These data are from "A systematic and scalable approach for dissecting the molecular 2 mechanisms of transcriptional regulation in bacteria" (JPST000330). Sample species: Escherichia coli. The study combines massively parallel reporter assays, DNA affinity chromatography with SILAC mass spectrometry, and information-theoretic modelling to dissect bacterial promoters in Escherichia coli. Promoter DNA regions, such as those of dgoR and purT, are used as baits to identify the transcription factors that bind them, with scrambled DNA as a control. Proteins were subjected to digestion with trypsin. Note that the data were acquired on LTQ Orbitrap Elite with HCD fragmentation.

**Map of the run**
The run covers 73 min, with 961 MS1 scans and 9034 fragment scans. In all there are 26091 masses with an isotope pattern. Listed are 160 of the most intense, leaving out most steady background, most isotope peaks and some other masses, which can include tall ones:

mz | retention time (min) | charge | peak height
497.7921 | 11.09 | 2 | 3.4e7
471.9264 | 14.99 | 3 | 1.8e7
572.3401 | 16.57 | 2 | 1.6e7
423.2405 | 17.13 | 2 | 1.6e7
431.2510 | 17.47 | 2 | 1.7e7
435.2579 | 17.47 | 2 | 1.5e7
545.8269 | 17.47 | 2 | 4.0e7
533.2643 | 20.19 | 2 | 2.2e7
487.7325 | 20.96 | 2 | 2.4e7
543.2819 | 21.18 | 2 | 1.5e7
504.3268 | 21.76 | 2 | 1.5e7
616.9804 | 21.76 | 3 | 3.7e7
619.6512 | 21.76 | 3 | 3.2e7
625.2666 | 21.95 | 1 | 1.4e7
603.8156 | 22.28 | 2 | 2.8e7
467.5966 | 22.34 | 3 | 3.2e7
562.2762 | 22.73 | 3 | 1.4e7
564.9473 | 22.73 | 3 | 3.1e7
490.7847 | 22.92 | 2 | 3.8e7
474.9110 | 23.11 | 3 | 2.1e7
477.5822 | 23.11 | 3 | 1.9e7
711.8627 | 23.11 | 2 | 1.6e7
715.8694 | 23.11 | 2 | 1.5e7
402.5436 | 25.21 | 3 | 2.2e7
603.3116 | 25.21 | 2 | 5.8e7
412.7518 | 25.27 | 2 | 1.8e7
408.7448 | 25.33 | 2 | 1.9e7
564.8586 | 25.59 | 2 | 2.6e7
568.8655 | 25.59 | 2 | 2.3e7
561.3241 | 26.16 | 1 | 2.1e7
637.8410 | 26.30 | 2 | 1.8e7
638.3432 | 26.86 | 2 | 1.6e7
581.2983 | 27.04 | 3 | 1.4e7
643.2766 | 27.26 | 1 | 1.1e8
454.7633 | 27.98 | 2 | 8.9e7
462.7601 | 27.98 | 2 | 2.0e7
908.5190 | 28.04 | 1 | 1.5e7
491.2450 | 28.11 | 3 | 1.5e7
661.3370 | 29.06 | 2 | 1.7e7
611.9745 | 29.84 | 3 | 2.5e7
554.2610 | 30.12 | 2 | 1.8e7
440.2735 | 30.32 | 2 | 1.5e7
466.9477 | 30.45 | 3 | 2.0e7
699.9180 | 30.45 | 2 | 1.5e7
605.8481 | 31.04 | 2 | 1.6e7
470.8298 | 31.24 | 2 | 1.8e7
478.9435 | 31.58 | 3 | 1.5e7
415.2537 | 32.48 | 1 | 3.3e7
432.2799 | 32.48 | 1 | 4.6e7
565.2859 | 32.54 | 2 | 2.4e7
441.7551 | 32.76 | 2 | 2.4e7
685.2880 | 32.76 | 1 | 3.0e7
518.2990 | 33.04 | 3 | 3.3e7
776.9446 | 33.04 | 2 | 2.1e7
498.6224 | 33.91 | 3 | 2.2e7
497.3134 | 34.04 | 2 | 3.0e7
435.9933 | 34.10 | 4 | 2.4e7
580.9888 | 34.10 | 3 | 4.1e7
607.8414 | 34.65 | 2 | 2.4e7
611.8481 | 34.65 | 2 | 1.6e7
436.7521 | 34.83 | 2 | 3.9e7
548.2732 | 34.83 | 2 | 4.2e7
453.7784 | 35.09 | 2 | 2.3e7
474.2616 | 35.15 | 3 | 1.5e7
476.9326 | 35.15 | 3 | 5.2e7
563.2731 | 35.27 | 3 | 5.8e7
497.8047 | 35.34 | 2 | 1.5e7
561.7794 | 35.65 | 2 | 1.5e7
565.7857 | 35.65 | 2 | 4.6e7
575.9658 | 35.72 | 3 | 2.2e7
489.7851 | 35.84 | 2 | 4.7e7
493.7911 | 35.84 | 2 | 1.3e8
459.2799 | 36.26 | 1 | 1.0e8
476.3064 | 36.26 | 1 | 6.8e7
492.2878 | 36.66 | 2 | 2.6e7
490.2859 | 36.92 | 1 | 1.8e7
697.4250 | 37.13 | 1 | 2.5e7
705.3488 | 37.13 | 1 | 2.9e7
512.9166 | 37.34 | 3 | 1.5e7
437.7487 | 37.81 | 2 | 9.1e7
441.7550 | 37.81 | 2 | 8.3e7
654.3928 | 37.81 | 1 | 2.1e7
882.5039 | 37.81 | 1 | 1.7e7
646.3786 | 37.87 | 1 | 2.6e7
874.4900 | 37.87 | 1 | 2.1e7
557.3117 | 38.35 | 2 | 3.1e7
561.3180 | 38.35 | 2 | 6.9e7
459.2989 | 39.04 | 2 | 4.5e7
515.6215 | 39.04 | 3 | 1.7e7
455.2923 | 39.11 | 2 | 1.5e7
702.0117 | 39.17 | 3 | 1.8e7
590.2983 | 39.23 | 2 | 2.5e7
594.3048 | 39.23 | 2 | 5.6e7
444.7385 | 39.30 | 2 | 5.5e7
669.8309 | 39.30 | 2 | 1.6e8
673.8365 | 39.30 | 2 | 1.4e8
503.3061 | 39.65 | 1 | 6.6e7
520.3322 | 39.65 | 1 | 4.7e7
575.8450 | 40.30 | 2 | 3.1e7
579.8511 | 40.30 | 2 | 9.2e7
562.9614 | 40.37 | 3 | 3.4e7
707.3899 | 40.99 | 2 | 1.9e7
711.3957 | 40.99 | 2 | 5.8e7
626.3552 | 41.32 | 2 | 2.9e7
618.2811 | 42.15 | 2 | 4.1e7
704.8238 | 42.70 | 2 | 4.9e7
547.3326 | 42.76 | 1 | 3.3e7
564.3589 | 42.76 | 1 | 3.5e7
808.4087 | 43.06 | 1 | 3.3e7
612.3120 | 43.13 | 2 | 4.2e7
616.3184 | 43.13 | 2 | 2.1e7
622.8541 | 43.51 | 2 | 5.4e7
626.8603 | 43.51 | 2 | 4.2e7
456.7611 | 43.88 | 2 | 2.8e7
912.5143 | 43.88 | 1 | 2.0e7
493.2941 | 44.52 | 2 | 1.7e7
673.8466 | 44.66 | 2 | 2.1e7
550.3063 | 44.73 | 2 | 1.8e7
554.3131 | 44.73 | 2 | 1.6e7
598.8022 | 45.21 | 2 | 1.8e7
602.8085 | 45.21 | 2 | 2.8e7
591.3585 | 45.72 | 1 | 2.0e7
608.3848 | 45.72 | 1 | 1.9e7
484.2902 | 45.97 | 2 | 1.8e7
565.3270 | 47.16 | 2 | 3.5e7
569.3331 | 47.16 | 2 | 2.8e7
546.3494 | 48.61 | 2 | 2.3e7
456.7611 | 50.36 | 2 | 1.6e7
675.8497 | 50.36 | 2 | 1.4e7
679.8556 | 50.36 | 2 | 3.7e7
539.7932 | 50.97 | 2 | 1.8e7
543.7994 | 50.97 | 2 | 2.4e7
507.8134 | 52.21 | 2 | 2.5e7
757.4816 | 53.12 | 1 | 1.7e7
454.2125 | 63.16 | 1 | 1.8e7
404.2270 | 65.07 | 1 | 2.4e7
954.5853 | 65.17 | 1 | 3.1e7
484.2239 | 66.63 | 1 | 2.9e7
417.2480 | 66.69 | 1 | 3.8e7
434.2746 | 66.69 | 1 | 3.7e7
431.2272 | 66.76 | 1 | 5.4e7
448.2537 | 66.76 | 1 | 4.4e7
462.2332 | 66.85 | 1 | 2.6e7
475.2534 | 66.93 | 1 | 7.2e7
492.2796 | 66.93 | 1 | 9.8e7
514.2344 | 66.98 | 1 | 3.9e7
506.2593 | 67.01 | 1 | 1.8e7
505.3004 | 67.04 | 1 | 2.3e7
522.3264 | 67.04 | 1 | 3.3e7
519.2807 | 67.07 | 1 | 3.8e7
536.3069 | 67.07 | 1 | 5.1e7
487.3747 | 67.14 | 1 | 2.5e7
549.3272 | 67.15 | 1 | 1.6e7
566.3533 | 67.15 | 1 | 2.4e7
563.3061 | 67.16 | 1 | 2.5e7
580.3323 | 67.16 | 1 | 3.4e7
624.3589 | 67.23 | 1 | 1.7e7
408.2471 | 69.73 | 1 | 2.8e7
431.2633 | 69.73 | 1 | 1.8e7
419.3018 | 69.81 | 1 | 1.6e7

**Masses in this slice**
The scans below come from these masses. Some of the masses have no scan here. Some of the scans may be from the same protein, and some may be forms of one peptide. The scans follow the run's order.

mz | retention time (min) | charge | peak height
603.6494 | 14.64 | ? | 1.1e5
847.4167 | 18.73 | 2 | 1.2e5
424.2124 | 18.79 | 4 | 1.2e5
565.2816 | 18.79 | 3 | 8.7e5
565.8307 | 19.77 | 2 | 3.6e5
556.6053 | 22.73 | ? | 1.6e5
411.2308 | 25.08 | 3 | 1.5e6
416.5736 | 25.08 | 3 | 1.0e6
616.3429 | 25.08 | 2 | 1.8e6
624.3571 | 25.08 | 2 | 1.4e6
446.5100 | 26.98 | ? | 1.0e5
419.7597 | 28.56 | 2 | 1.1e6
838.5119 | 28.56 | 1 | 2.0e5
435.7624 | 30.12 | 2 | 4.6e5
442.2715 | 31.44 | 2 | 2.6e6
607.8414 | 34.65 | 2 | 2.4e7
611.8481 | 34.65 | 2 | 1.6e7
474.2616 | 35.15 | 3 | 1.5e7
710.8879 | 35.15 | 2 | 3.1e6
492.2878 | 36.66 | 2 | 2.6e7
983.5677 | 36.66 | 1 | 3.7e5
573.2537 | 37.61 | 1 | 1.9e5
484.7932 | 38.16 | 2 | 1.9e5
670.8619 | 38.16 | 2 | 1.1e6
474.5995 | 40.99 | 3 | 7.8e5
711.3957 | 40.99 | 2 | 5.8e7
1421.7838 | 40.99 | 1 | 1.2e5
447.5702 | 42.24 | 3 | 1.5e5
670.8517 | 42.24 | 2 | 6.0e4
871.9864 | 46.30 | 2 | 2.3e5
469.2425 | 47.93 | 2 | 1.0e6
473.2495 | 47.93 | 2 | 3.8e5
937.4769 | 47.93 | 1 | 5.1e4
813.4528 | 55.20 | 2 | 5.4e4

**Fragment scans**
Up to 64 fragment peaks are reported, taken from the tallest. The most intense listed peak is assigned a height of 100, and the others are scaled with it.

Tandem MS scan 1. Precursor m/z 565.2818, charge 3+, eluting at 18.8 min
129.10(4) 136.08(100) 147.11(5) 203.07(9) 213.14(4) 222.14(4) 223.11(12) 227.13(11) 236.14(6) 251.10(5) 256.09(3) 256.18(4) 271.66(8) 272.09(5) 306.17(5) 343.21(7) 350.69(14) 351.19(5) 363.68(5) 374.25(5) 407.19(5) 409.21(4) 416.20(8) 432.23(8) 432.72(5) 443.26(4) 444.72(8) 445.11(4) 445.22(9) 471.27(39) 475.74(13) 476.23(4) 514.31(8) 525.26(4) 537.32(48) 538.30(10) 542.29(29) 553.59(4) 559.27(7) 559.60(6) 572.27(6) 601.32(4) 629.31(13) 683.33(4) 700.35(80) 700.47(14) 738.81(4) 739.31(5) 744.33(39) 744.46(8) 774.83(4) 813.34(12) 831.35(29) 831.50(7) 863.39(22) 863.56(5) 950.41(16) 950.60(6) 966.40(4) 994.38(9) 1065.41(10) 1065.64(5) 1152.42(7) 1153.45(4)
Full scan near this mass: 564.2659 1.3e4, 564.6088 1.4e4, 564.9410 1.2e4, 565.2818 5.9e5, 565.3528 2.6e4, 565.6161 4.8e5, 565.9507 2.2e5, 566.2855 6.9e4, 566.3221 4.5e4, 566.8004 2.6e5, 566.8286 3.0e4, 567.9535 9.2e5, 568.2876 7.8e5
Best match: RVSQASDSYYYRAK
Confidence: 0.99
Fragment annotation:
mz,ion
136.08,immonium Y
537.32,y4
471.27,b4
350.69,y5(2+)
475.74,y7(2+)
223.11,int(SY-CO)
227.13,b4-H2O(2+)
203.07,int(SD)
432.23,y6(2+)
416.20,b8(2+)
271.66,b5(2+)
343.21,b3
236.14,b4(2+)
374.25,y3
147.11,y1
351.19,y5(2+) 13C
306.17,b6-H2O(2+)
251.10,int(SY)
363.68,b7-H2O(2+)
129.10,y1-H2O
256.18,b2

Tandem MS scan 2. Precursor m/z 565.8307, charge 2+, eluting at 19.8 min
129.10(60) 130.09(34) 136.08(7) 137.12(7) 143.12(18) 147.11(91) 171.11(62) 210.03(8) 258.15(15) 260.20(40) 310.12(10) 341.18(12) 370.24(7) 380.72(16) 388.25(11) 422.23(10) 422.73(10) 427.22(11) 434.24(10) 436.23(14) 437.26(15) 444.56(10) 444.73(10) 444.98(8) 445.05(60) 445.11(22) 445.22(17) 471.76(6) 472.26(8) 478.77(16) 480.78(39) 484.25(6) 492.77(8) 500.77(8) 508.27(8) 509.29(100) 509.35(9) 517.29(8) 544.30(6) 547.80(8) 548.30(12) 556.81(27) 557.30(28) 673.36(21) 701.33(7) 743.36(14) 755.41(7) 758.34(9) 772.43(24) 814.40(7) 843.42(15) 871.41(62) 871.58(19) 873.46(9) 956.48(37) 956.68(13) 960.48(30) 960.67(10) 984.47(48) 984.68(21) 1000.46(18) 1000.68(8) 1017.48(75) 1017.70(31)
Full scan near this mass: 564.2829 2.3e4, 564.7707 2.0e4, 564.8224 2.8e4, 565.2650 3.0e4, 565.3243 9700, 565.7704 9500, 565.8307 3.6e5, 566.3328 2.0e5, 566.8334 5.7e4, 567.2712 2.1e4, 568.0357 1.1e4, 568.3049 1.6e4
Best match: LGSTVREQLK
Confidence: 0.99
Fragment annotation:
mz,ion
509.29,y9(2+)
147.11,y1
171.11,b2
129.10,y1-H2O
260.20,y2
480.78,y8(2+)
130.09,y1-NH3
143.12,a2
258.15,b3
437.26,y7(2+)
341.18,b4-H2O
388.25,y3
472.26,y8-NH3(2+)

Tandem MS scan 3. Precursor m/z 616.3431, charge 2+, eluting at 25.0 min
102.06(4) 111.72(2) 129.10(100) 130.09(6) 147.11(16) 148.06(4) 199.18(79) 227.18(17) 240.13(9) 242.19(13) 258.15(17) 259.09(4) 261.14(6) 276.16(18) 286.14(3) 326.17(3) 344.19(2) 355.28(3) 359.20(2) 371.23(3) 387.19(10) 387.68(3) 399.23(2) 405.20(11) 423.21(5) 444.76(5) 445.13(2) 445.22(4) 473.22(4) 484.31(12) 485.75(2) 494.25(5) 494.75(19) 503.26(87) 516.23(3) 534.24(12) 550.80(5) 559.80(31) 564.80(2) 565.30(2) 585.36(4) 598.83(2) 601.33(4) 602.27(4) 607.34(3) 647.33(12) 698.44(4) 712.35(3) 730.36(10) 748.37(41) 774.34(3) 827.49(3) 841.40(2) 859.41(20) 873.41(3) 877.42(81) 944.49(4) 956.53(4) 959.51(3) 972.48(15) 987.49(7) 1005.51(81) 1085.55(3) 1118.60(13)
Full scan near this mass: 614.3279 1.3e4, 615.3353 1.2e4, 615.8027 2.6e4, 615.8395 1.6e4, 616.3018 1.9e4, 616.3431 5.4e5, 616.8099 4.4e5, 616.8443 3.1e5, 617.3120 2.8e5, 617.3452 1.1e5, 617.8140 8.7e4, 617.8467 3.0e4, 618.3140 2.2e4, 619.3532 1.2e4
Best match: LLKETLEEEK
Confidence: 0.99
Fragment annotation:
mz,ion
129.10,y1-H2O
503.26,y8(2+)
877.42,y7
1005.51,y8
199.18,a2
748.37,y6
559.80,y9(2+)
859.41,y7-H2O
494.75,y8-NH3(2+)
276.16,y2
227.18,b2
258.15,y2-H2O
147.11,y1
242.19,int(LK)
1118.60,y9
534.24,y4
484.31,b4
647.33,y5
405.20,y3
387.19,y3-H2O
730.36,y6-H2O
987.49,y8-H2O
130.09,y1-NH3
494.25,y8-H2O(2+)
550.80,y9-H2O(2+)
698.44,b6
473.22,int(ETLE)
259.09,int(EE)
102.06,immonium E
956.53,b8
585.36,b5
607.34,precursor-H2O(2+)
516.23,y4-H2O
371.23,int(LKE)
827.49,b7
326.17,int(ETL-H2O)
359.20,int(KET)
344.19,int(ETL)

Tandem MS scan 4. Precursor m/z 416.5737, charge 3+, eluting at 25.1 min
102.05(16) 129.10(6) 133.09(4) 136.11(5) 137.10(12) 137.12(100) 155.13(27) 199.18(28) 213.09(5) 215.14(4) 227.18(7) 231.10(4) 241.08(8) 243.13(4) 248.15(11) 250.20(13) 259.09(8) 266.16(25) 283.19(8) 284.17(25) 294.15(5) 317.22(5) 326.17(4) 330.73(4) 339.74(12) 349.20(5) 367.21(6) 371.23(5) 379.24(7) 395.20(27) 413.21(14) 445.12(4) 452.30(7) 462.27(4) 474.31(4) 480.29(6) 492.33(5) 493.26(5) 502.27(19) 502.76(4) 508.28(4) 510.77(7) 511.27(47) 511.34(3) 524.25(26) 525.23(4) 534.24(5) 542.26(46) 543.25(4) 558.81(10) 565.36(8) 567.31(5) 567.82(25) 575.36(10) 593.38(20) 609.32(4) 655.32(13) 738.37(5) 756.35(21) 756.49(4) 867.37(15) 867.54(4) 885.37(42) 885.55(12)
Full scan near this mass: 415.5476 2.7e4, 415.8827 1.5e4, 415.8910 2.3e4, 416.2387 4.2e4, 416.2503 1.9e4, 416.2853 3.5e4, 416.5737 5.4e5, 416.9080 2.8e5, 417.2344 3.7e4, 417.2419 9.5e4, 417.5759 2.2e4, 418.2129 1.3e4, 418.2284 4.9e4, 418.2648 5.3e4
Compared with scan 3, this peptide measures about 16.03 Da heavier. The peaks in common include that scan's b2. Shifted by that mass, divided by the ion's charge: scan 3's y8(2+) to 511.27, y9(2+) to 567.82.
Best match: LLK(+8.01)ETLEEEK(+8.01)
Confidence: 0.99
Fragment annotation:
mz,ion
137.12,y1-H2O
511.27,y8(2+)
542.26,y4
199.18,a2
155.13,y1
395.20,y3-H2O
524.25,y4-H2O
567.82,y9(2+)
266.16,y2-H2O
284.17,y2
593.38,b5
502.27,y8-H2O(2+)
102.05,immonium E
413.21,y3
250.20,int(LK(+8.01))
575.36,b5-H2O
558.81,y9-H2O(2+)
241.08,int(EE-H2O)
259.09,int(EE)
379.24,int(LK(+8.01)E)
227.18,b2
367.21,int(K(+8.01)ET)
480.29,int(LK(+8.01)ET)
738.37,y6-H2O
492.33,b4
213.09,int(ET-H2O)
349.20,int(K(+8.01)ET-H2O)
502.76,y8-NH3(2+)
215.14,int(TL)
243.13,int(LE)
525.23,y4-NH3
231.10,int(ET)

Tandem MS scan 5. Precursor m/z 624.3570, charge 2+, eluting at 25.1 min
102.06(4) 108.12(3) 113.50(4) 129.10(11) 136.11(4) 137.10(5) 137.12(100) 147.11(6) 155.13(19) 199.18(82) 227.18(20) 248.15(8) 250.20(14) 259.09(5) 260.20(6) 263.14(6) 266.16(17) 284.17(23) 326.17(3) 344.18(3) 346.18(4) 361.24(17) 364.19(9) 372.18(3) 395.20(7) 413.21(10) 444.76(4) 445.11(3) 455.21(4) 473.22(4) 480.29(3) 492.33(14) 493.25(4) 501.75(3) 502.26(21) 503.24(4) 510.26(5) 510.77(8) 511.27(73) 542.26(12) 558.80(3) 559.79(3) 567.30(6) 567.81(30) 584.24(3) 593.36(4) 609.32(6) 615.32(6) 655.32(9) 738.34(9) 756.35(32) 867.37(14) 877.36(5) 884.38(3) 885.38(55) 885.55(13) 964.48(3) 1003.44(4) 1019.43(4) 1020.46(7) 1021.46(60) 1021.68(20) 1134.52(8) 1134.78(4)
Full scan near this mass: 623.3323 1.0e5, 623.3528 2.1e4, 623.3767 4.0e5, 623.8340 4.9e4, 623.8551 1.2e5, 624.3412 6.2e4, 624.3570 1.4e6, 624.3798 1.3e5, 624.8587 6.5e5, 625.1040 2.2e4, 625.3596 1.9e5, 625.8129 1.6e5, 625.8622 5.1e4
Same neutral mass as scan 4, in a different charge state and at about the same time. Recurring here: that scan's b2, b4, y1, y2, y3, y4, y8(2+) and y9(2+).
Best match: LLK(+8.01)ETLEEEK(+8.01)
Confidence: 0.99
Fragment annotation:
mz,ion
137.12,y1-H2O
199.18,a2
511.27,y8(2+)
567.81,y9(2+)
284.17,y2
502.26,y8-H2O(2+)
227.18,b2
155.13,y1
266.16,y2-H2O
492.33,b4
542.26,y4
413.21,y3
395.20,y3-H2O
473.22,int(ETLE)
102.06,immonium E
372.18,int(LEE)
344.18,int(ETL)
326.17,int(ETL-H2O)
480.29,int(LK(+8.01)ET)

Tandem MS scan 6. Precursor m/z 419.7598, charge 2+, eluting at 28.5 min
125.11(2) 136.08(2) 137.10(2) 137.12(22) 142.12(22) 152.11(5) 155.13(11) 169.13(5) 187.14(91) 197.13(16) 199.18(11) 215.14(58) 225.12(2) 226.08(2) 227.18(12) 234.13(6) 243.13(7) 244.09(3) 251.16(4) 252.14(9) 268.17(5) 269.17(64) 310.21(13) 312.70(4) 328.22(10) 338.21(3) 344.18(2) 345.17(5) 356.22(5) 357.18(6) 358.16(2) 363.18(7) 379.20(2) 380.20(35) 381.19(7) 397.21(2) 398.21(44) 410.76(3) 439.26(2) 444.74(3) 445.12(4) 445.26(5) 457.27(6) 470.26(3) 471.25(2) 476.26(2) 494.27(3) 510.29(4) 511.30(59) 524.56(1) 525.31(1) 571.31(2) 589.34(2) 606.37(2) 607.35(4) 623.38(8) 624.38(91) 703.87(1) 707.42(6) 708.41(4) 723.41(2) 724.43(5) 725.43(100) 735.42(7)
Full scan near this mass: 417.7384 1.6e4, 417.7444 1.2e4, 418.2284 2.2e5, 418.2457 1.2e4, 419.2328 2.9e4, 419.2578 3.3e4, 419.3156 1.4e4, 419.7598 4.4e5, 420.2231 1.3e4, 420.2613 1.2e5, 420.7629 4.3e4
Best match: ITLIENK(+8.01)
Confidence: 0.99
Fragment annotation:
mz,ion
725.43,y6
624.38,y5
187.14,a2
269.17,y2
511.30,y4
215.14,b2
398.21,y3
380.20,y3-H2O
137.12,y1-H2O
197.13,b2-H2O
310.21,b3-H2O
227.18,int(LI)
199.18,int(LI-CO)
155.13,y1
328.22,b3
252.14,y2-NH3
243.13,int(IE)
381.19,y3-NH3
357.18,int(IEN)
457.27,int(TLIE)
707.42,y6-H2O
356.22,int(LIE)
708.41,y6-NH3
251.16,y2-H2O
607.35,y5-NH3
312.70,y5(2+)
470.26,int(LIEN)
494.27,y4-NH3
410.76,precursor-H2O(2+)
244.09,int(EN)
338.21,int(LIE-H2O)
606.37,y5-H2O
225.12,int(IE-H2O)
226.08,int(EN-H2O)

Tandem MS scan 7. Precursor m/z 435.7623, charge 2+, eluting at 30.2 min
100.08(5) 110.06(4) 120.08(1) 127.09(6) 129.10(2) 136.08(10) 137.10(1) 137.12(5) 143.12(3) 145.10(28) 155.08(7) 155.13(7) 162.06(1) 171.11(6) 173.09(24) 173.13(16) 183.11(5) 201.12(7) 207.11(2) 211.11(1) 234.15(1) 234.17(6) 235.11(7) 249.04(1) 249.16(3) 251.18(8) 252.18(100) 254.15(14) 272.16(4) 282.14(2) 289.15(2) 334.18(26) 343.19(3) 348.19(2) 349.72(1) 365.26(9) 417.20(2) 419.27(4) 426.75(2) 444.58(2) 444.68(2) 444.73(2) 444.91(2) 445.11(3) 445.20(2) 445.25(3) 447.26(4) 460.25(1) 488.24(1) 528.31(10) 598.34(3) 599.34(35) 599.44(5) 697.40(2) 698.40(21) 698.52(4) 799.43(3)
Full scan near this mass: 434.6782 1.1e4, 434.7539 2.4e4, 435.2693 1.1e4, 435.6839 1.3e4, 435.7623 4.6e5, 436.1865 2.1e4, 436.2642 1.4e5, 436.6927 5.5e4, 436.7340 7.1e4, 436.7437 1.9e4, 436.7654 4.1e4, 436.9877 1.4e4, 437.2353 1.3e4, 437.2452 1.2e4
Best match: ATVAYIPK(+8.01)
Confidence: 0.99
Fragment annotation:
mz,ion
252.18,y2
145.10,a2
334.18,int(VAY)
173.09,b2
173.13,int(TV-CO)
254.15,b3-H2O
136.08,immonium Y
365.26,y3
155.13,y1
235.11,int(AY)
201.12,int(TV)
155.08,b2-H2O
234.17,y2-H2O
171.11,int(VA)
137.12,y1-H2O
183.11,int(TV-H2O)
272.16,b3
447.26,int(VAYI)
143.12,int(VA-CO)
445.25,int(AYIP)
343.19,b4
207.11,int(AY-CO)
349.72,y6(2+)

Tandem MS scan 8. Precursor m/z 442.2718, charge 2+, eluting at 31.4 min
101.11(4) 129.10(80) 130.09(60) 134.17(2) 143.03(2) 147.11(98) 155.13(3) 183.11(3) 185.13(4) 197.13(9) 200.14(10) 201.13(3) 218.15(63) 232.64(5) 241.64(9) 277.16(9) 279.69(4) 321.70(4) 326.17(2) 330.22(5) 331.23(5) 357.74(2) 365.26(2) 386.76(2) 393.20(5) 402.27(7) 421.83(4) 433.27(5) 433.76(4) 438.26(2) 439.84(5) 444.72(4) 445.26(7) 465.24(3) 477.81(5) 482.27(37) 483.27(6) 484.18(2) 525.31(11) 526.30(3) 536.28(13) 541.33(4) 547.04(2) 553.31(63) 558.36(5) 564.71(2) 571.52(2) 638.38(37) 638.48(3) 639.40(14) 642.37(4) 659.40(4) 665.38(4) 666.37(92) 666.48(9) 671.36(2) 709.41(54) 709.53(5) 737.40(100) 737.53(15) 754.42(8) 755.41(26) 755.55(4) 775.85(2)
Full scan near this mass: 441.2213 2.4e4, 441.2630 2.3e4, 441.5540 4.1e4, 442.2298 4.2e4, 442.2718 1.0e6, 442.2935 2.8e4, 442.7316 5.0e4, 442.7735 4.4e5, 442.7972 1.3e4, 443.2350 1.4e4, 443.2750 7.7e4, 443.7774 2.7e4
Best match: (-17.03)-QLTRALAK
Confidence: 0.99
Fragment annotation:
mz,ion
147.11,y1
129.10,y1-H2O
553.31,b5
218.15,y2
130.09,y1-NH3
482.27,b4
536.28,b5-NH3
525.31,a5
200.14,y2-H2O
241.64,b4(2+)
197.13,a2
277.16,b5(2+)
402.27,y4
232.64,b4-H2O(2+)
331.23,y3
330.22,y6(2+)
433.27,precursor-H2O(2+)
185.13,int(AL)
433.76,precursor-NH3(2+)
279.69,y5(2+)
101.11,immonium K
321.70,y6-NH3(2+)
465.24,b4-NH3
201.13,y2-NH3
326.17,b3
386.76,y7(2+)

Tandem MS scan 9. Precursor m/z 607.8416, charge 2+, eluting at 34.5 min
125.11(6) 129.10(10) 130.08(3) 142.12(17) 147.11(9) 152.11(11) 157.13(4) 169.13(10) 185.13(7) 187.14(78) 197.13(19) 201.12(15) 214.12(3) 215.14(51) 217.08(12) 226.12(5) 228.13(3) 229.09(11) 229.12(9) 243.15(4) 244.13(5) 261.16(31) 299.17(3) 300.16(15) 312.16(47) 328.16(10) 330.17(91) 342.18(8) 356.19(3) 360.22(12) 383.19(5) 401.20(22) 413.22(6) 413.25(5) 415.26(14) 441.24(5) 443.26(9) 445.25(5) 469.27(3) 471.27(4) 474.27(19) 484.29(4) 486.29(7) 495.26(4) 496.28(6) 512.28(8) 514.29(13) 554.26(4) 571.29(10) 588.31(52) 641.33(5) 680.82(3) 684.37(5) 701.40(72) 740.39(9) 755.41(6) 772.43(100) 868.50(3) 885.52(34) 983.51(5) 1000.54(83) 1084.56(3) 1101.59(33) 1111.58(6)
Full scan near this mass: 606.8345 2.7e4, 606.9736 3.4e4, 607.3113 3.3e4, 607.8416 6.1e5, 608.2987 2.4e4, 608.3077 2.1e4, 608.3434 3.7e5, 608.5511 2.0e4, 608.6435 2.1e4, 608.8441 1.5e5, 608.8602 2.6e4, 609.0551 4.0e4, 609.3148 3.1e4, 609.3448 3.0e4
Best match: LTDLAINNVNK
Confidence: 0.50
Alternative assignments: LTDLALNNVNK, probability 0.50
These differ only by I and L, which have the same mass.
Fragment annotation (first sequence):
mz,ion
772.43,y7
330.17,b3
1000.54,y9
187.14,a2
701.40,y6
588.31,y5
215.14,b2
312.16,b3-H2O
885.52,y8
1101.59,y10
261.16,y2
401.20,int(TDLA)
197.13,b2-H2O
474.27,y4
201.12,int(DL-CO)
300.16,int(DLA)
415.26,a4
514.29,b5
360.22,y3
217.08,int(TD)
229.09,int(NN)
129.10,y1-H2O
328.16,int(NNV)
571.29,y5-NH3
229.12,int(DL)
147.11,y1
443.26,b4
342.18,int(INN)
185.13,int(LA)
486.29,a5
413.22,int(AINN)
496.28,b5-H2O
755.41,y7-NH3
983.51,y9-NH3
684.37,y6-NH3
244.13,y2-NH3
441.24,int(INNV)
157.13,int(LA-CO)
243.15,y2-H2O
228.13,int(IN)
868.50,y8-NH3
1084.56,y10-NH3
214.12,int(NV)
130.08,y1-NH3
299.17,int(AIN)

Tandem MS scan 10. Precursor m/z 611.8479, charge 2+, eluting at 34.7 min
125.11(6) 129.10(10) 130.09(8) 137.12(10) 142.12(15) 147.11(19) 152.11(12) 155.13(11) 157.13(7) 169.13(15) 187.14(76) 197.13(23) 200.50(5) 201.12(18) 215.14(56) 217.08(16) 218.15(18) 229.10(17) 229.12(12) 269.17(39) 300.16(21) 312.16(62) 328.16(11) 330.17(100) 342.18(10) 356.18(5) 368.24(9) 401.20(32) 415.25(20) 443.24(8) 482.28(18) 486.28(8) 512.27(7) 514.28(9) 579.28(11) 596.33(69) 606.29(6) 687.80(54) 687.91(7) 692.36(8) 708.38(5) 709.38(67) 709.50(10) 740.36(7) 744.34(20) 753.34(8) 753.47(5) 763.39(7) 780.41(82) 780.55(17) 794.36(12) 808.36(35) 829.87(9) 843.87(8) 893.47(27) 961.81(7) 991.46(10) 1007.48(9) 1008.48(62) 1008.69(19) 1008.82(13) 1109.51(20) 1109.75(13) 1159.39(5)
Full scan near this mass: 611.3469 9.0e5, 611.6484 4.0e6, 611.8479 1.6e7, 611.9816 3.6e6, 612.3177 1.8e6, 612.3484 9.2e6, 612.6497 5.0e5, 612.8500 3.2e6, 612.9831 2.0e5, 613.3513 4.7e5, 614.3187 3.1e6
Best match: LTDLAINNVNK(+8.01)
Confidence: 0.50
Alternative assignments: LTDLALNNVNK(+8.01), probability 0.50
These differ only by I and L, which have the same mass.
Fragment annotation (first sequence):
mz,ion
330.17,b3
187.14,a2
596.33,y5
312.16,b3-H2O
215.14,b2
269.17,y2
401.20,int(TDLA)
197.13,b2-H2O
300.16,int(DLA)
415.25,a4
482.28,y4
201.12,int(DL-CO)
229.10,int(NN)
217.08,int(TD)
229.12,int(DL)
155.13,y1
328.16,int(NNV)
342.18,int(INN)
137.12,y1-H2O
368.24,y3
514.28,b5
443.24,b4

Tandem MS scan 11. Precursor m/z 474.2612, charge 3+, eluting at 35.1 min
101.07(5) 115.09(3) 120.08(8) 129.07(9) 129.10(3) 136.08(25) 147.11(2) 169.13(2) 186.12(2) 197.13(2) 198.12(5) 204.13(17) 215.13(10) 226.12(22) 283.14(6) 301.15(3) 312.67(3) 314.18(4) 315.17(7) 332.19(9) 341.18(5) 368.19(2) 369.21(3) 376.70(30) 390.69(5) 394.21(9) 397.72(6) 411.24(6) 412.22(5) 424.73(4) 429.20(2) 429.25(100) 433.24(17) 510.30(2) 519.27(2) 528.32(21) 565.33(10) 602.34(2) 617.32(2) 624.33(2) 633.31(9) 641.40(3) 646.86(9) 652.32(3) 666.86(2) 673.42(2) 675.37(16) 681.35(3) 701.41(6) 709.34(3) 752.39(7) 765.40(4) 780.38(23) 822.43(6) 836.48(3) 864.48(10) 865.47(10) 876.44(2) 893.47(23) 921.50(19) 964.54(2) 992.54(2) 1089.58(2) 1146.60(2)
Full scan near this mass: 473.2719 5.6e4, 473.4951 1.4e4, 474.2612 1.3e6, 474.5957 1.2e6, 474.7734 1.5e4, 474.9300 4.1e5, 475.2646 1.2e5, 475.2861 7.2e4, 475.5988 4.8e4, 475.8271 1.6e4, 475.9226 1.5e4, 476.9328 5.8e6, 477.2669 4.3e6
Best match: AGYARNFLVPQGK
Confidence: 0.99
Fragment annotation:
mz,ion
429.25,y4
136.08,immonium Y
893.47,b8
780.38,b7
226.12,int(PQ)
528.32,y5
204.13,y2
675.37,y12(2+)
865.47,a8
215.13,y4(2+)
565.33,y10(2+)
129.07,b2
646.86,y11(2+)
332.19,y3
633.31,b6
120.08,immonium F
315.17,y3-NH3
752.39,a7
411.24,y4-H2O
283.14,int(PQG)
198.12,int(PQ-CO)
390.69,b7(2+)
101.07,a2
412.22,y4-NH3
314.18,y3-H2O
641.40,y6
129.10,y1-H2O
992.54,b9
186.12,y2-H2O
964.54,a9
666.86,y12-NH3(2+)
147.11,y1
519.27,b5
197.13,int(VP)
876.44,b8-NH3
169.13,int(VP-CO)
1089.58,b10

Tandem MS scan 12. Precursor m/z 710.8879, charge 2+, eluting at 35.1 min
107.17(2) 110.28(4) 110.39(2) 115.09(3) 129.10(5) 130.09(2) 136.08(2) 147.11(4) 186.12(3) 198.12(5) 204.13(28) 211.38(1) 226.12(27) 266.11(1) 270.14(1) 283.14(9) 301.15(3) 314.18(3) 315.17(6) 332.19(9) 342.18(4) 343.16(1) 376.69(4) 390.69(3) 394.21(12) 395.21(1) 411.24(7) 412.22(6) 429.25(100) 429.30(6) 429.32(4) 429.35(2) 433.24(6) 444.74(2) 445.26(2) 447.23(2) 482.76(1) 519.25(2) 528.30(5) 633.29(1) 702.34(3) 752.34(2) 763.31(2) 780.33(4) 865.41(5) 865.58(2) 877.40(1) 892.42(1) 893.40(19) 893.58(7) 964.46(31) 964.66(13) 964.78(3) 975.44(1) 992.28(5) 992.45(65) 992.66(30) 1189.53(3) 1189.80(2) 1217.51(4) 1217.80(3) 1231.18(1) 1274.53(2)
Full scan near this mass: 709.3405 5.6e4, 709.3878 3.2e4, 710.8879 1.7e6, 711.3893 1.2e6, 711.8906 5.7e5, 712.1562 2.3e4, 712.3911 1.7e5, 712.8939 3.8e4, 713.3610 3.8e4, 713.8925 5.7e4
Same neutral mass as scan 11, in a different charge state and at about the same time. The peaks in common include that scan's b5, b7(2+), y1, y2, y3 and y4.
Best match: AGYARNFLVPQGK
Confidence: 0.99
Fragment annotation:
mz,ion
429.25,y4
204.13,y2
283.14,int(PQG)
332.19,y3
411.24,y4-H2O
412.22,y4-NH3
315.17,y3-NH3
528.30,y5
129.10,y1-H2O
147.11,y1
186.12,y2-H2O
390.69,b7(2+)
314.18,y3-H2O
136.08,immonium Y
130.09,y1-NH3
519.25,b5
447.23,b8(2+)

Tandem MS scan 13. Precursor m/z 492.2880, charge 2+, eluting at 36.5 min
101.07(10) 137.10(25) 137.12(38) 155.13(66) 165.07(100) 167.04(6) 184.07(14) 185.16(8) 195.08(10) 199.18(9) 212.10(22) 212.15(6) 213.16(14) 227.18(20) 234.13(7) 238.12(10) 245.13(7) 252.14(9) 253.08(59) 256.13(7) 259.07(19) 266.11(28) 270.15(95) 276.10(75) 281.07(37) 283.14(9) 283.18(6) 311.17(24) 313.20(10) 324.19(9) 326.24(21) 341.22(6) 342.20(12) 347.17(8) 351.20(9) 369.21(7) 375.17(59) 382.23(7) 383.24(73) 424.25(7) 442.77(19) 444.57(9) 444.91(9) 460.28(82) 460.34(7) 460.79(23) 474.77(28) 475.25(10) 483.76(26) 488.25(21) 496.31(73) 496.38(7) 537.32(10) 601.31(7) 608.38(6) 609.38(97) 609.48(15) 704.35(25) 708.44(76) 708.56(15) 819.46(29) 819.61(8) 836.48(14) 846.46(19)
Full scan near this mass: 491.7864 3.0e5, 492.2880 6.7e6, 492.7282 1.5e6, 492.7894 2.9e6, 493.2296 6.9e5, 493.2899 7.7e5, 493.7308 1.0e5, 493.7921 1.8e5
Best match: M(+15.99)QVILLDK(+8.01)
Confidence: 0.99
Fragment annotation:
mz,ion
270.15,y2
276.10,b2
383.24,y3
155.13,y1
375.17,b3
137.12,y1-H2O
311.17,b3-CH4SO
212.10,b2-CH4SO
488.25,b4
326.24,int(VIL)
259.07,b2-NH3
342.20,int(LLD)
101.07,immonium Q
252.14,y2-H2O
341.22,int(QVI)

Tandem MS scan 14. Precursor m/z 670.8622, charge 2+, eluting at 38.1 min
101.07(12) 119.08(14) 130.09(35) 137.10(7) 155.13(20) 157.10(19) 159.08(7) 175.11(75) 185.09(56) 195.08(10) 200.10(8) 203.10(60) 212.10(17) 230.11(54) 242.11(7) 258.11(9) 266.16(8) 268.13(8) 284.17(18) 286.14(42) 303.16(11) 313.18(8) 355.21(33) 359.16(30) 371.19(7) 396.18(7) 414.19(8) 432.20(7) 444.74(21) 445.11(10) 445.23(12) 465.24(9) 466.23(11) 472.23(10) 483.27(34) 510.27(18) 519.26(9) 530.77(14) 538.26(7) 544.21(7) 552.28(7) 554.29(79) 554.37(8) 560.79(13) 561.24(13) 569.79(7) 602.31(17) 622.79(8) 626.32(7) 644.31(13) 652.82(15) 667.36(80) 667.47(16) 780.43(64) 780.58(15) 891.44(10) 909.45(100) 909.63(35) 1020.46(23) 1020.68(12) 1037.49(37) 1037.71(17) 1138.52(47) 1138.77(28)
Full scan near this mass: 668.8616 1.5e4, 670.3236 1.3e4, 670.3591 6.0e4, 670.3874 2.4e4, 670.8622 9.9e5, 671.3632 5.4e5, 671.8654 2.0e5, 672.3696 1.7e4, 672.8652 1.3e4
Best match: TTTQELLAQAEK(+8.01)
Confidence: 0.99
Fragment annotation:
mz,ion
175.11,a2
203.10,b2
185.09,b2-H2O
286.14,b3-H2O
483.27,y4
355.21,y3
359.16,int(TQE)
155.13,y1
510.27,y9-H2O(2+)
284.17,y2
561.24,b5
101.07,immonium Q
466.23,y4-NH3
465.24,y4-H2O
266.16,y2-H2O
313.18,int(LAQ)
414.19,b4-H2O
432.20,b4
371.19,int(QEL)

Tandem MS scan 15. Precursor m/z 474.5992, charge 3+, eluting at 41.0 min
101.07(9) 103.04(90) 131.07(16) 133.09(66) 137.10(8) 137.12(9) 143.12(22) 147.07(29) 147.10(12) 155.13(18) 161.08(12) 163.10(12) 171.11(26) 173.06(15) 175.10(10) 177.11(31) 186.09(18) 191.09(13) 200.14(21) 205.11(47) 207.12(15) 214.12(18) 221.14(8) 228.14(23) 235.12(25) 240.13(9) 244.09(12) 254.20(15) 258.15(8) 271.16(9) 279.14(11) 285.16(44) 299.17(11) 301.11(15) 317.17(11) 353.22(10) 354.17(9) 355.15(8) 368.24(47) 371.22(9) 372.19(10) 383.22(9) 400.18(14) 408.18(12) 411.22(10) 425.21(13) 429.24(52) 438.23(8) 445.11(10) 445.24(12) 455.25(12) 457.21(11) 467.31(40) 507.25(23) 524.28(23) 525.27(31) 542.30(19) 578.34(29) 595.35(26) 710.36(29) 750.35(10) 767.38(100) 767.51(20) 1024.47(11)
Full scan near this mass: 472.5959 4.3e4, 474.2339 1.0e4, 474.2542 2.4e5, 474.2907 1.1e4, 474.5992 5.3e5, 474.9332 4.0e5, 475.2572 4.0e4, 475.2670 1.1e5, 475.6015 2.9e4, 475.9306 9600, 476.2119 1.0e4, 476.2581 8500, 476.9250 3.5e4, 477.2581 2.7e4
Best match: VANLGSLGDQVNVK(+8.01)
Confidence: 0.99
Fragment annotation:
mz,ion
368.24,y3
285.16,b3
467.31,y4
525.27,b6-NH3
578.34,y5-NH3
171.11,b2
524.28,b6-H2O
143.12,a2
542.30,b6
155.13,y1
254.20,y2
301.11,int(GDQ)
400.18,int(GDQV)
455.25,b5
299.17,int(ANL)
372.19,int(NLGS)
101.07,immonium Q
240.13,int(LGS-H2O)
137.12,y1-H2O
438.23,b5-NH3
258.15,int(LGS)

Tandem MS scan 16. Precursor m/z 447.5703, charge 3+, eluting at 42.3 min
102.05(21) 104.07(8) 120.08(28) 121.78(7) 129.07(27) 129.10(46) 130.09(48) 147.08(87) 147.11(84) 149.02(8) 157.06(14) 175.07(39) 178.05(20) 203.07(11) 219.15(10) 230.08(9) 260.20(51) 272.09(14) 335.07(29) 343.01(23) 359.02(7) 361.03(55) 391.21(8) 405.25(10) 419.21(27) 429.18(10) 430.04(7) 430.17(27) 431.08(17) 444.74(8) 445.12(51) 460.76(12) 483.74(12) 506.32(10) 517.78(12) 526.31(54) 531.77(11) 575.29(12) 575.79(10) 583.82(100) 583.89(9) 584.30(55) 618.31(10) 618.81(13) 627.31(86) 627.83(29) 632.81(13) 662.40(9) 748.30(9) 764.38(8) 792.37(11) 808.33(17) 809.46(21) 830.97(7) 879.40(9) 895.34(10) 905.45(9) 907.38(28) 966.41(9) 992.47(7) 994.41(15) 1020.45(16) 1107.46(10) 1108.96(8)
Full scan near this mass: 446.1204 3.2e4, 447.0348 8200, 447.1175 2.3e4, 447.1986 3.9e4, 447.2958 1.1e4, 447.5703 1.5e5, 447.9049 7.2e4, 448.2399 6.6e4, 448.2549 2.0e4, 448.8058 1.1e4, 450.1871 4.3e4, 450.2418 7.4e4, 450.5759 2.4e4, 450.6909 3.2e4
Best match: SSDNQFRFVLK
Confidence: 0.99
Fragment annotation:
mz,ion
583.82,y9(2+)
147.08,a2
147.11,y1
526.31,y8(2+)
260.20,y2
130.09,y1-NH3
129.10,y1-H2O
175.07,b2
120.08,immonium F
157.06,b2-H2O
272.09,b3-H2O
203.07,int(SD)
405.25,y6(2+)
230.08,int(DN)

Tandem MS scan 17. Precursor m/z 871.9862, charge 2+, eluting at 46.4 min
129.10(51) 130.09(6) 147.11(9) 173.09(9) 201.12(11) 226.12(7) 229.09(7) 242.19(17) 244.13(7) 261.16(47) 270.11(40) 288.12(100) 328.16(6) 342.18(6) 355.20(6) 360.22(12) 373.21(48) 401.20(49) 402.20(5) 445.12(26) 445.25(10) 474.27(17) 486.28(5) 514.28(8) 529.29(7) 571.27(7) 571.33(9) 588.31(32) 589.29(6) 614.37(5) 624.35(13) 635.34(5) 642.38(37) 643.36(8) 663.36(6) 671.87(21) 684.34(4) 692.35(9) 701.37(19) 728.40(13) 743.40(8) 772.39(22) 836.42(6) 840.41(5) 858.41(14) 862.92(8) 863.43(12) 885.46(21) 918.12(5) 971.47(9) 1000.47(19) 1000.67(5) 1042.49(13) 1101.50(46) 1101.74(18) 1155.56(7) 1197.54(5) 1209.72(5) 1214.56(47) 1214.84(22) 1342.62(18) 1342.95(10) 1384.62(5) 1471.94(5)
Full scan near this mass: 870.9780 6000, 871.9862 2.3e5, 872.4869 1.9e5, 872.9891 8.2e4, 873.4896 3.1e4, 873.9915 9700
Best match: ATDIKLTDLAINNVNK
Confidence: 0.50
Alternative assignments: ATDIKLTDLALNNVNK, probability 0.50
These differ only by I and L, which have the same mass.
Fragment annotation (first sequence):
mz,ion
288.12,b3
129.10,y1-H2O
401.20,b4
373.21,a4
261.16,y2
270.11,b3-H2O
642.38,b6
588.31,y5
671.87,y12(2+)
701.37,y6
474.27,y4
242.19,int(IK)
624.35,b6-H2O
360.22,y3
692.35,b13(2+)
173.09,b2
147.11,y1
743.40,b7
529.29,b5
571.27,y5-NH3
244.13,y2-NH3
229.09,int(NN)
663.36,y12-NH3(2+)
328.16,int(NNV)
130.09,y1-NH3
342.18,int(INN)
486.28,b9(2+)
402.20,b4 13C
840.41,b8-H2O
635.34,b12(2+)
684.34,y6-NH3

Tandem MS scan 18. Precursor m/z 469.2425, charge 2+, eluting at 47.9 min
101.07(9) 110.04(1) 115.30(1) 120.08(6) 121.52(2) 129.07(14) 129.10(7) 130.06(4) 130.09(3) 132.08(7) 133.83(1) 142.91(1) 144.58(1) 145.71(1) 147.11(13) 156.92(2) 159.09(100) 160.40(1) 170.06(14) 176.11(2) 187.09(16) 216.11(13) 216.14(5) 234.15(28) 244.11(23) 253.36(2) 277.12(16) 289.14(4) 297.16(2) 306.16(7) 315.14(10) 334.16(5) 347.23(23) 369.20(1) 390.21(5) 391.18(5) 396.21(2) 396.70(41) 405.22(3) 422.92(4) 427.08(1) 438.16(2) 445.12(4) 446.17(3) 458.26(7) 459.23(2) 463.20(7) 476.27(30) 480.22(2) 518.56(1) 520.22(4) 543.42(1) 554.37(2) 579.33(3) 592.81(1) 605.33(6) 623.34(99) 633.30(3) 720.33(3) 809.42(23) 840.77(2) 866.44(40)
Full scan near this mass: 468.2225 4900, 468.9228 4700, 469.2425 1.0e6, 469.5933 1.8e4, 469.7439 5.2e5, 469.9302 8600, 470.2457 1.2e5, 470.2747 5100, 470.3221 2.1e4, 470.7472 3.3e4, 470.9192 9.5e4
Best match: AGWFELSK
Confidence: 0.99
Fragment annotation:
mz,ion
159.09,immonium W
623.34,y5
396.70,y6-NH3(2+)
866.44,y7
476.27,y4
234.15,y2
347.23,y3
244.11,int(GW)
809.42,y6
277.12,int(FE)
129.07,b2
216.11,int(GW-CO)
147.11,y1
315.14,b3
101.07,a2
458.26,y4-H2O
129.10,y1-H2O
306.16,int(WF-CO)
463.20,int(WFE)
120.08,immonium F
605.33,y5-H2O
390.21,int(FEL)
391.18,int(GWF)
216.14,y2-H2O
334.16,int(WF)
520.22,int(GWFE)
130.09,y1-NH3
405.22,y6(2+)
396.21,y6-H2O(2+)

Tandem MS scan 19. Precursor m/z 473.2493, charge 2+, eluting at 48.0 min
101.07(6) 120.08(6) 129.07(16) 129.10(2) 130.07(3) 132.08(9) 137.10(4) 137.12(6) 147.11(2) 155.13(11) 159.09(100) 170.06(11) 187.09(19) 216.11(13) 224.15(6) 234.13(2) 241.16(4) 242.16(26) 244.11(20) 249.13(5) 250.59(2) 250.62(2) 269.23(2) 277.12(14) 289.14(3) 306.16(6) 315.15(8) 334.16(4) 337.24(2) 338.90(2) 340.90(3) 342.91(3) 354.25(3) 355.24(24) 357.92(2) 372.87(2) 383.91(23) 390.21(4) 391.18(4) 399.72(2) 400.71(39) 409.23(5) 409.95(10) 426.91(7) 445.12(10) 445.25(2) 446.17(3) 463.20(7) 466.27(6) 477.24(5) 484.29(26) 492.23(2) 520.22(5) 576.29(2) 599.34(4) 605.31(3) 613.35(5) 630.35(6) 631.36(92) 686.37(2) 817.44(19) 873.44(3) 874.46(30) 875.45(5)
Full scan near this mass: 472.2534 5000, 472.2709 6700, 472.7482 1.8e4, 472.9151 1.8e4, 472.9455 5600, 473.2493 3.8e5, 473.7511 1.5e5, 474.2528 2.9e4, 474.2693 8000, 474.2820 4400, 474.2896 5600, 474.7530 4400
Against scan 18, the neutral mass is about 8.01 Da heavier. The peaks in common include scan 18's b2 and b3. Moved by the same mass: scan 18's y1 to 155.13, y2 to 242.16, y3 to 355.24, y4 to 484.29, y5 to 631.36.
Best match: AGWFELSK(+8.01)
Confidence: 0.99
Fragment annotation:
mz,ion
159.09,immonium W
631.36,y5
400.71,y6-NH3(2+)
874.46,y7
242.16,y2
484.29,y4
355.24,y3
244.11,int(GW)
817.44,y6
129.07,b2
277.12,int(FE)
216.11,int(GW-CO)
155.13,y1
315.15,b3
463.20,int(WFE)
466.27,y4-H2O
137.12,y1-H2O
306.16,int(WF-CO)
120.08,immonium F
101.07,a2
224.15,y2-H2O
875.45,y7 13C
249.13,int(FE-CO)
613.35,y5-H2O
409.23,y6(2+)
477.24,int(FELS)
520.22,int(GWFE)
390.21,int(FEL)
334.16,int(WF)
391.18,int(GWF)
337.24,y3-H2O
576.29,int(WFEL)

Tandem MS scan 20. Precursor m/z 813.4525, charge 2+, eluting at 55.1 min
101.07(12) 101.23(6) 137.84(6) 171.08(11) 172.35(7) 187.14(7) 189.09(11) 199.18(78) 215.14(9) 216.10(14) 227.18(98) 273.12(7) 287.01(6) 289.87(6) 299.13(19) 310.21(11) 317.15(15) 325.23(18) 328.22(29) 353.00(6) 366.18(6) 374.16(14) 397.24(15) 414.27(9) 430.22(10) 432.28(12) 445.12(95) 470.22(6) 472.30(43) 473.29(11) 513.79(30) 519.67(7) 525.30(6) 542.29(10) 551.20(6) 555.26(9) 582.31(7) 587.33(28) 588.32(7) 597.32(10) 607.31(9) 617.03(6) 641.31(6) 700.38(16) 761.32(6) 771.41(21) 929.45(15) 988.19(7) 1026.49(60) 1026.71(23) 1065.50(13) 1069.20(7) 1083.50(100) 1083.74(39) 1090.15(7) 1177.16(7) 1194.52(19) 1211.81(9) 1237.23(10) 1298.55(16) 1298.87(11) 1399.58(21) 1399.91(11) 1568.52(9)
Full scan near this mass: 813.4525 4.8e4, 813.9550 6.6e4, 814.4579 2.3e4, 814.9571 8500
Best match: LLTSQGPGTAIDFGLK(+8.01)
Confidence: 0.90
Fragment annotation:
mz,ion
227.18,b2
199.18,a2
472.30,y4
513.79,y10(2+)
328.22,b3
587.33,y5
299.13,int(TSQ-H2O)
325.23,y3
700.38,y14(2+)
317.15,int(TSQ)
397.24,b4-H2O
374.16,int(TSQG)
101.07,immonium Q
310.21,b3-H2O
430.22,int(LTSQ)
597.32,y12-H2O(2+)
273.12,int(SQG)
525.30,b5-H2O

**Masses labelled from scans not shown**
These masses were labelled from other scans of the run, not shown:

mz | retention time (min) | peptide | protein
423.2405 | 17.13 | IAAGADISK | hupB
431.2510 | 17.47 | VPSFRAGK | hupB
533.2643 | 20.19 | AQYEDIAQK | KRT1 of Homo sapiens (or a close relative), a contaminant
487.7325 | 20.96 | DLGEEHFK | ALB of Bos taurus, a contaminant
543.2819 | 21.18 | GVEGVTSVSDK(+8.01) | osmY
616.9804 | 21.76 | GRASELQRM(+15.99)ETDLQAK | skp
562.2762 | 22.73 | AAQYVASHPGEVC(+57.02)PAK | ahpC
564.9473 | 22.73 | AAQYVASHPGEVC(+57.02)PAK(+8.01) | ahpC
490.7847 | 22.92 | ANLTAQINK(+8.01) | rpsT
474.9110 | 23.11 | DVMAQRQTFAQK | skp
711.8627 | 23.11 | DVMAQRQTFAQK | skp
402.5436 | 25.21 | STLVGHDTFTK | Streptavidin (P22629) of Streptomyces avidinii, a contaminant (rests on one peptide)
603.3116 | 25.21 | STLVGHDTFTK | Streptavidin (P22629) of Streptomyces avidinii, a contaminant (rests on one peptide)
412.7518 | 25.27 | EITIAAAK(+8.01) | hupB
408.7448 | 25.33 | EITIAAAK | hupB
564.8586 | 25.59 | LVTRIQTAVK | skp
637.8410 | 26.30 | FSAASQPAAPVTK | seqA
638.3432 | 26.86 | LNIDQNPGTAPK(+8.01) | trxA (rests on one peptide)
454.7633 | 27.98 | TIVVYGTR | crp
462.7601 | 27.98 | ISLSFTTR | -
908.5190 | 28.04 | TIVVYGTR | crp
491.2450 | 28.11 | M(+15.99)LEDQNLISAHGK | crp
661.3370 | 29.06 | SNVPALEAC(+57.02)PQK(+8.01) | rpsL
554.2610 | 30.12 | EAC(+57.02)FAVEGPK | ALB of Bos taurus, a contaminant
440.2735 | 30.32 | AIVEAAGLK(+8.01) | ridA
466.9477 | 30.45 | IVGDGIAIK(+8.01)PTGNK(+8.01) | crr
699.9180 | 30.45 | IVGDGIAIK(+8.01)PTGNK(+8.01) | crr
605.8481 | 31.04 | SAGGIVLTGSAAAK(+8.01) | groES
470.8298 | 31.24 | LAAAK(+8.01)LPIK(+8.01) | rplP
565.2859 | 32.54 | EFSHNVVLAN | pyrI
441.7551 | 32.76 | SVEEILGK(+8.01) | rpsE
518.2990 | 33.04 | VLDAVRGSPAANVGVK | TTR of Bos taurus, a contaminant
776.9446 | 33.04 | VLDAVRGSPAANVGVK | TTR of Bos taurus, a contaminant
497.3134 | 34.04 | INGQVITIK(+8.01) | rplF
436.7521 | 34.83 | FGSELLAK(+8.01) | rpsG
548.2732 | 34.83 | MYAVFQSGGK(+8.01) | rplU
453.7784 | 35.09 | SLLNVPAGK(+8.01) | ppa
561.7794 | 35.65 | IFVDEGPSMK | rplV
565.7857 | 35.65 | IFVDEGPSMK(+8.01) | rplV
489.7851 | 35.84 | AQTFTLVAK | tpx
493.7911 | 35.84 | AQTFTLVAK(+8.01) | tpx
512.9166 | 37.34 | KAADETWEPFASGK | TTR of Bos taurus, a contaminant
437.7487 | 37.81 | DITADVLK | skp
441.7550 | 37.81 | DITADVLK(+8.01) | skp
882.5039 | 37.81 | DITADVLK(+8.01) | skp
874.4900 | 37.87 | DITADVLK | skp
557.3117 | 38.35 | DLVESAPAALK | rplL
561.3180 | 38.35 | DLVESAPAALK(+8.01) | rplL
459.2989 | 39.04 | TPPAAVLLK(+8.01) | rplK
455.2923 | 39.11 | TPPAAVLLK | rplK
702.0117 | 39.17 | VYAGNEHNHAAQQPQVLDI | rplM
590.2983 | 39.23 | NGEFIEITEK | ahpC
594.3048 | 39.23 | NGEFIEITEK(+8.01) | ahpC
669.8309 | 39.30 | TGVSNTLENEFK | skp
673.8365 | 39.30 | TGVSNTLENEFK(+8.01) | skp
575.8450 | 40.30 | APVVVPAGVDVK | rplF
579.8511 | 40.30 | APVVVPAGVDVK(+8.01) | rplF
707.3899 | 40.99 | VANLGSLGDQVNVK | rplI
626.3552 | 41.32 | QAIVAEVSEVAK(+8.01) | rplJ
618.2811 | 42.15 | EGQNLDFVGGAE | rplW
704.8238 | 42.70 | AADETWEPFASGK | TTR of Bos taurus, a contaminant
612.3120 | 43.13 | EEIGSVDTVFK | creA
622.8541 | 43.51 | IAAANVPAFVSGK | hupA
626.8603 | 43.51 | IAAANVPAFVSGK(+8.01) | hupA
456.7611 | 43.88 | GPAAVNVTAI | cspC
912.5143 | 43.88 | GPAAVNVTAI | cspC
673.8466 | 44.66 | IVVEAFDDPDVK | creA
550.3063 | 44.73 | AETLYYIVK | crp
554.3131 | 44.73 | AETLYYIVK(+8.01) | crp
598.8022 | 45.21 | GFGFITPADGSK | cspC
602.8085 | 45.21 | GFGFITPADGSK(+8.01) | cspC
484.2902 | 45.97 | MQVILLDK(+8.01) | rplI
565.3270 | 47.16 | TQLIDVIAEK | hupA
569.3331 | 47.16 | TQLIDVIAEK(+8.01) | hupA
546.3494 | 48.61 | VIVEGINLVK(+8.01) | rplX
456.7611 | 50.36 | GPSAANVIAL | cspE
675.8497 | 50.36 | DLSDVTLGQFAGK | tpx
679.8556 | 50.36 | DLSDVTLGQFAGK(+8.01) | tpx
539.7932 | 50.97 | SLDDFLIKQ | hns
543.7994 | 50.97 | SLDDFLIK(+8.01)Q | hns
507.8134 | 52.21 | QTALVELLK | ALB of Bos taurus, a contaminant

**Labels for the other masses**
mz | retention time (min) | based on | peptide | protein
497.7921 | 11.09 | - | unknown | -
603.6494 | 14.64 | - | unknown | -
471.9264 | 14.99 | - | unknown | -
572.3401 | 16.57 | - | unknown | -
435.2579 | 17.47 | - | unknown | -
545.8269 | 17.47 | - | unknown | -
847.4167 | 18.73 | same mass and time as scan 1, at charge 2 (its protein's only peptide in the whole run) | RVSQASDSYYYRAK | elaB (rests on one peptide)
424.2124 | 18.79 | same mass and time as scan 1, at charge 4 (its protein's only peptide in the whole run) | RVSQASDSYYYRAK | elaB (rests on one peptide)
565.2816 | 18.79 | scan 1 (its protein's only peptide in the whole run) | RVSQASDSYYYRAK | elaB (rests on one peptide)
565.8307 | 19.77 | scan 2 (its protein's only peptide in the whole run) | LGSTVREQLK | relE (rests on one peptide)
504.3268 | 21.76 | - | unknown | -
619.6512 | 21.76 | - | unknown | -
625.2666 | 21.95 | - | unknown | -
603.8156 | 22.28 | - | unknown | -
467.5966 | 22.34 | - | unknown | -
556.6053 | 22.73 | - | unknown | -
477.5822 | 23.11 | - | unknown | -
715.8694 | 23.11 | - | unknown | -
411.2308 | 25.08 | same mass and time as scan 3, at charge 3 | LLKETLEEEK | yciF
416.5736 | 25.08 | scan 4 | LLK(+8.01)ETLEEEK(+8.01) | yciF
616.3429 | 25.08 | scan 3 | LLKETLEEEK | yciF
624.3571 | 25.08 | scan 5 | LLK(+8.01)ETLEEEK(+8.01) | yciF
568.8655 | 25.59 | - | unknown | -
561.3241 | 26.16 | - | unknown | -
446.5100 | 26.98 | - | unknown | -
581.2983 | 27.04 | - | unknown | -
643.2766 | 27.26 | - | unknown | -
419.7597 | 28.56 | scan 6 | ITLIENK(+8.01) | folE
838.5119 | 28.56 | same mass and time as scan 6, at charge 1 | ITLIENK(+8.01) | folE
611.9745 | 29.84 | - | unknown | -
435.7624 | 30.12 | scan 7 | ATVAYIPK(+8.01) | folE
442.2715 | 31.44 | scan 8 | (-17.03)-QLTRALAK | yciF
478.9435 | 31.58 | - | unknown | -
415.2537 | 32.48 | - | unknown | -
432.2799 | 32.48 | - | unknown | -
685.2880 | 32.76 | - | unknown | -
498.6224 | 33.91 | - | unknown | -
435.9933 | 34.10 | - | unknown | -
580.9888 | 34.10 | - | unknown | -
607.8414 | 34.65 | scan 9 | LTDLAINNVNK (I or L uncertain) | yciF
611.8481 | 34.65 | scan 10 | LTDLAINNVNK(+8.01) (I or L uncertain) | yciF
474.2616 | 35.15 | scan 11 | AGYARNFLVPQGK | rplI
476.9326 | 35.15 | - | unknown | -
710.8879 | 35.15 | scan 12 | AGYARNFLVPQGK | rplI
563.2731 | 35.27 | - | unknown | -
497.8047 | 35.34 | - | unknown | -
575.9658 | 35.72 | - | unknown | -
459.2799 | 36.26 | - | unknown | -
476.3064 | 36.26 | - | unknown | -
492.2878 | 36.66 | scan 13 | M(+15.99)QVILLDK(+8.01) | rplI
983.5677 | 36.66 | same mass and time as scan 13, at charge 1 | M(+15.99)QVILLDK(+8.01) | rplI
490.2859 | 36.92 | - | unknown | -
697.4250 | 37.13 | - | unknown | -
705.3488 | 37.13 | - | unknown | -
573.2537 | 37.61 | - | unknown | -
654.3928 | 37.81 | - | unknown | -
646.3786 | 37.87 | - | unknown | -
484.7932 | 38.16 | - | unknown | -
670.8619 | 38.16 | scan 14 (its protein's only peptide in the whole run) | TTTQELLAQAEK(+8.01) | zur (rests on one peptide)
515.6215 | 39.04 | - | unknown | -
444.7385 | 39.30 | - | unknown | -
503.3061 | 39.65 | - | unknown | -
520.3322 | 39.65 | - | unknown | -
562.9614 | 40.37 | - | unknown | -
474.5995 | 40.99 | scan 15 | VANLGSLGDQVNVK(+8.01) | rplI
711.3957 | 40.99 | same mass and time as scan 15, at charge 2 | VANLGSLGDQVNVK(+8.01) | rplI
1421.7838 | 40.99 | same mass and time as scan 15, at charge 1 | VANLGSLGDQVNVK(+8.01) | rplI
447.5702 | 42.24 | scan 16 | SSDNQFRFVLK | yegP
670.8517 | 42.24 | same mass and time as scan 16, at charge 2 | SSDNQFRFVLK | yegP
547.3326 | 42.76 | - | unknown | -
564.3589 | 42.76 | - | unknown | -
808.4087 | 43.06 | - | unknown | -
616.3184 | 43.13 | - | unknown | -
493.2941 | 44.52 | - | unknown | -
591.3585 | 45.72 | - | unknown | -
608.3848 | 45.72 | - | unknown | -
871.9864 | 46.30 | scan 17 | ATDIKLTDLAINNVNK (I or L uncertain) | yciF
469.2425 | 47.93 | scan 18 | AGWFELSK | yegP
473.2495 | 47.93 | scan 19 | AGWFELSK(+8.01) | yegP
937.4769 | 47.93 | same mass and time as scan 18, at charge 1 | AGWFELSK | yegP
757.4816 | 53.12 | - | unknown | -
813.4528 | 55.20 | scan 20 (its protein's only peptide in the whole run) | LLTSQGPGTAIDFGLK(+8.01) | yajL (rests on one peptide)
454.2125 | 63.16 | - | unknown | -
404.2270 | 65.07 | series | probably an ethoxylated polymer, in a series 44.026 Da apart in neutral mass | -
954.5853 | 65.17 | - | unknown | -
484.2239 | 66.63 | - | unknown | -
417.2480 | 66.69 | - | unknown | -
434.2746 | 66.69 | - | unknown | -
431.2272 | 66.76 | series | probably an ethoxylated polymer, in a series 44.026 Da apart in neutral mass | -
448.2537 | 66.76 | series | probably an ethoxylated polymer, in a series 44.026 Da apart in neutral mass | -
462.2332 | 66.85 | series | probably an ethoxylated polymer, in a series 44.026 Da apart in neutral mass | -
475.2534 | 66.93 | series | probably an ethoxylated polymer, in a series 44.026 Da apart in neutral mass | -
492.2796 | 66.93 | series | probably an ethoxylated polymer, in a series 44.026 Da apart in neutral mass | -
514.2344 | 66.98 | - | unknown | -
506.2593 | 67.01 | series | probably an ethoxylated polymer, in a series 44.026 Da apart in neutral mass | -
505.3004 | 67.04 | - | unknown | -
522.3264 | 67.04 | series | probably an ethoxylated polymer, in a series 44.026 Da apart in neutral mass | -
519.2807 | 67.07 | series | probably an ethoxylated polymer, in a series 44.026 Da apart in neutral mass | -
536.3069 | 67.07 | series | probably an ethoxylated polymer, in a series 44.026 Da apart in neutral mass | -
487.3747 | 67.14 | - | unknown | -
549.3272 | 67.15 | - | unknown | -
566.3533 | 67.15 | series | probably an ethoxylated polymer, in a series 44.026 Da apart in neutral mass | -
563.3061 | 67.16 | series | probably an ethoxylated polymer, in a series 44.026 Da apart in neutral mass | -
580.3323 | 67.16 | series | probably an ethoxylated polymer, in a series 44.026 Da apart in neutral mass | -
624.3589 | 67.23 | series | probably an ethoxylated polymer, in a series 44.026 Da apart in neutral mass | -
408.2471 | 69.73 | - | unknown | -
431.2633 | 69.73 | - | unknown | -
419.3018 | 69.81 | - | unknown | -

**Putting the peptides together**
- Scans 3, 4, 5, 8, 9, 10 and 17: 4 peptides of Protein YciF (yciF, P21362). These scans cover residues 23-30 and 135-160 of its 166 residues.
- Scans 6 and 7: 2 peptides of GTP cyclohydrolase 1 (folE, P0A6T7). These scans cover residues 87-93 and 122-129 of its 222 residues.
- Scans 11, 12, 13 and 15: 3 peptides of Large ribosomal subunit protein bL9 (rplI, P0A7R3). These scans cover residues 1-35 of its 149 residues.
- Scans 16, 18 and 19: 2 peptides of UPF0339 protein YegP (yegP, P76402). These scans cover residues 2-20 of its 110 residues.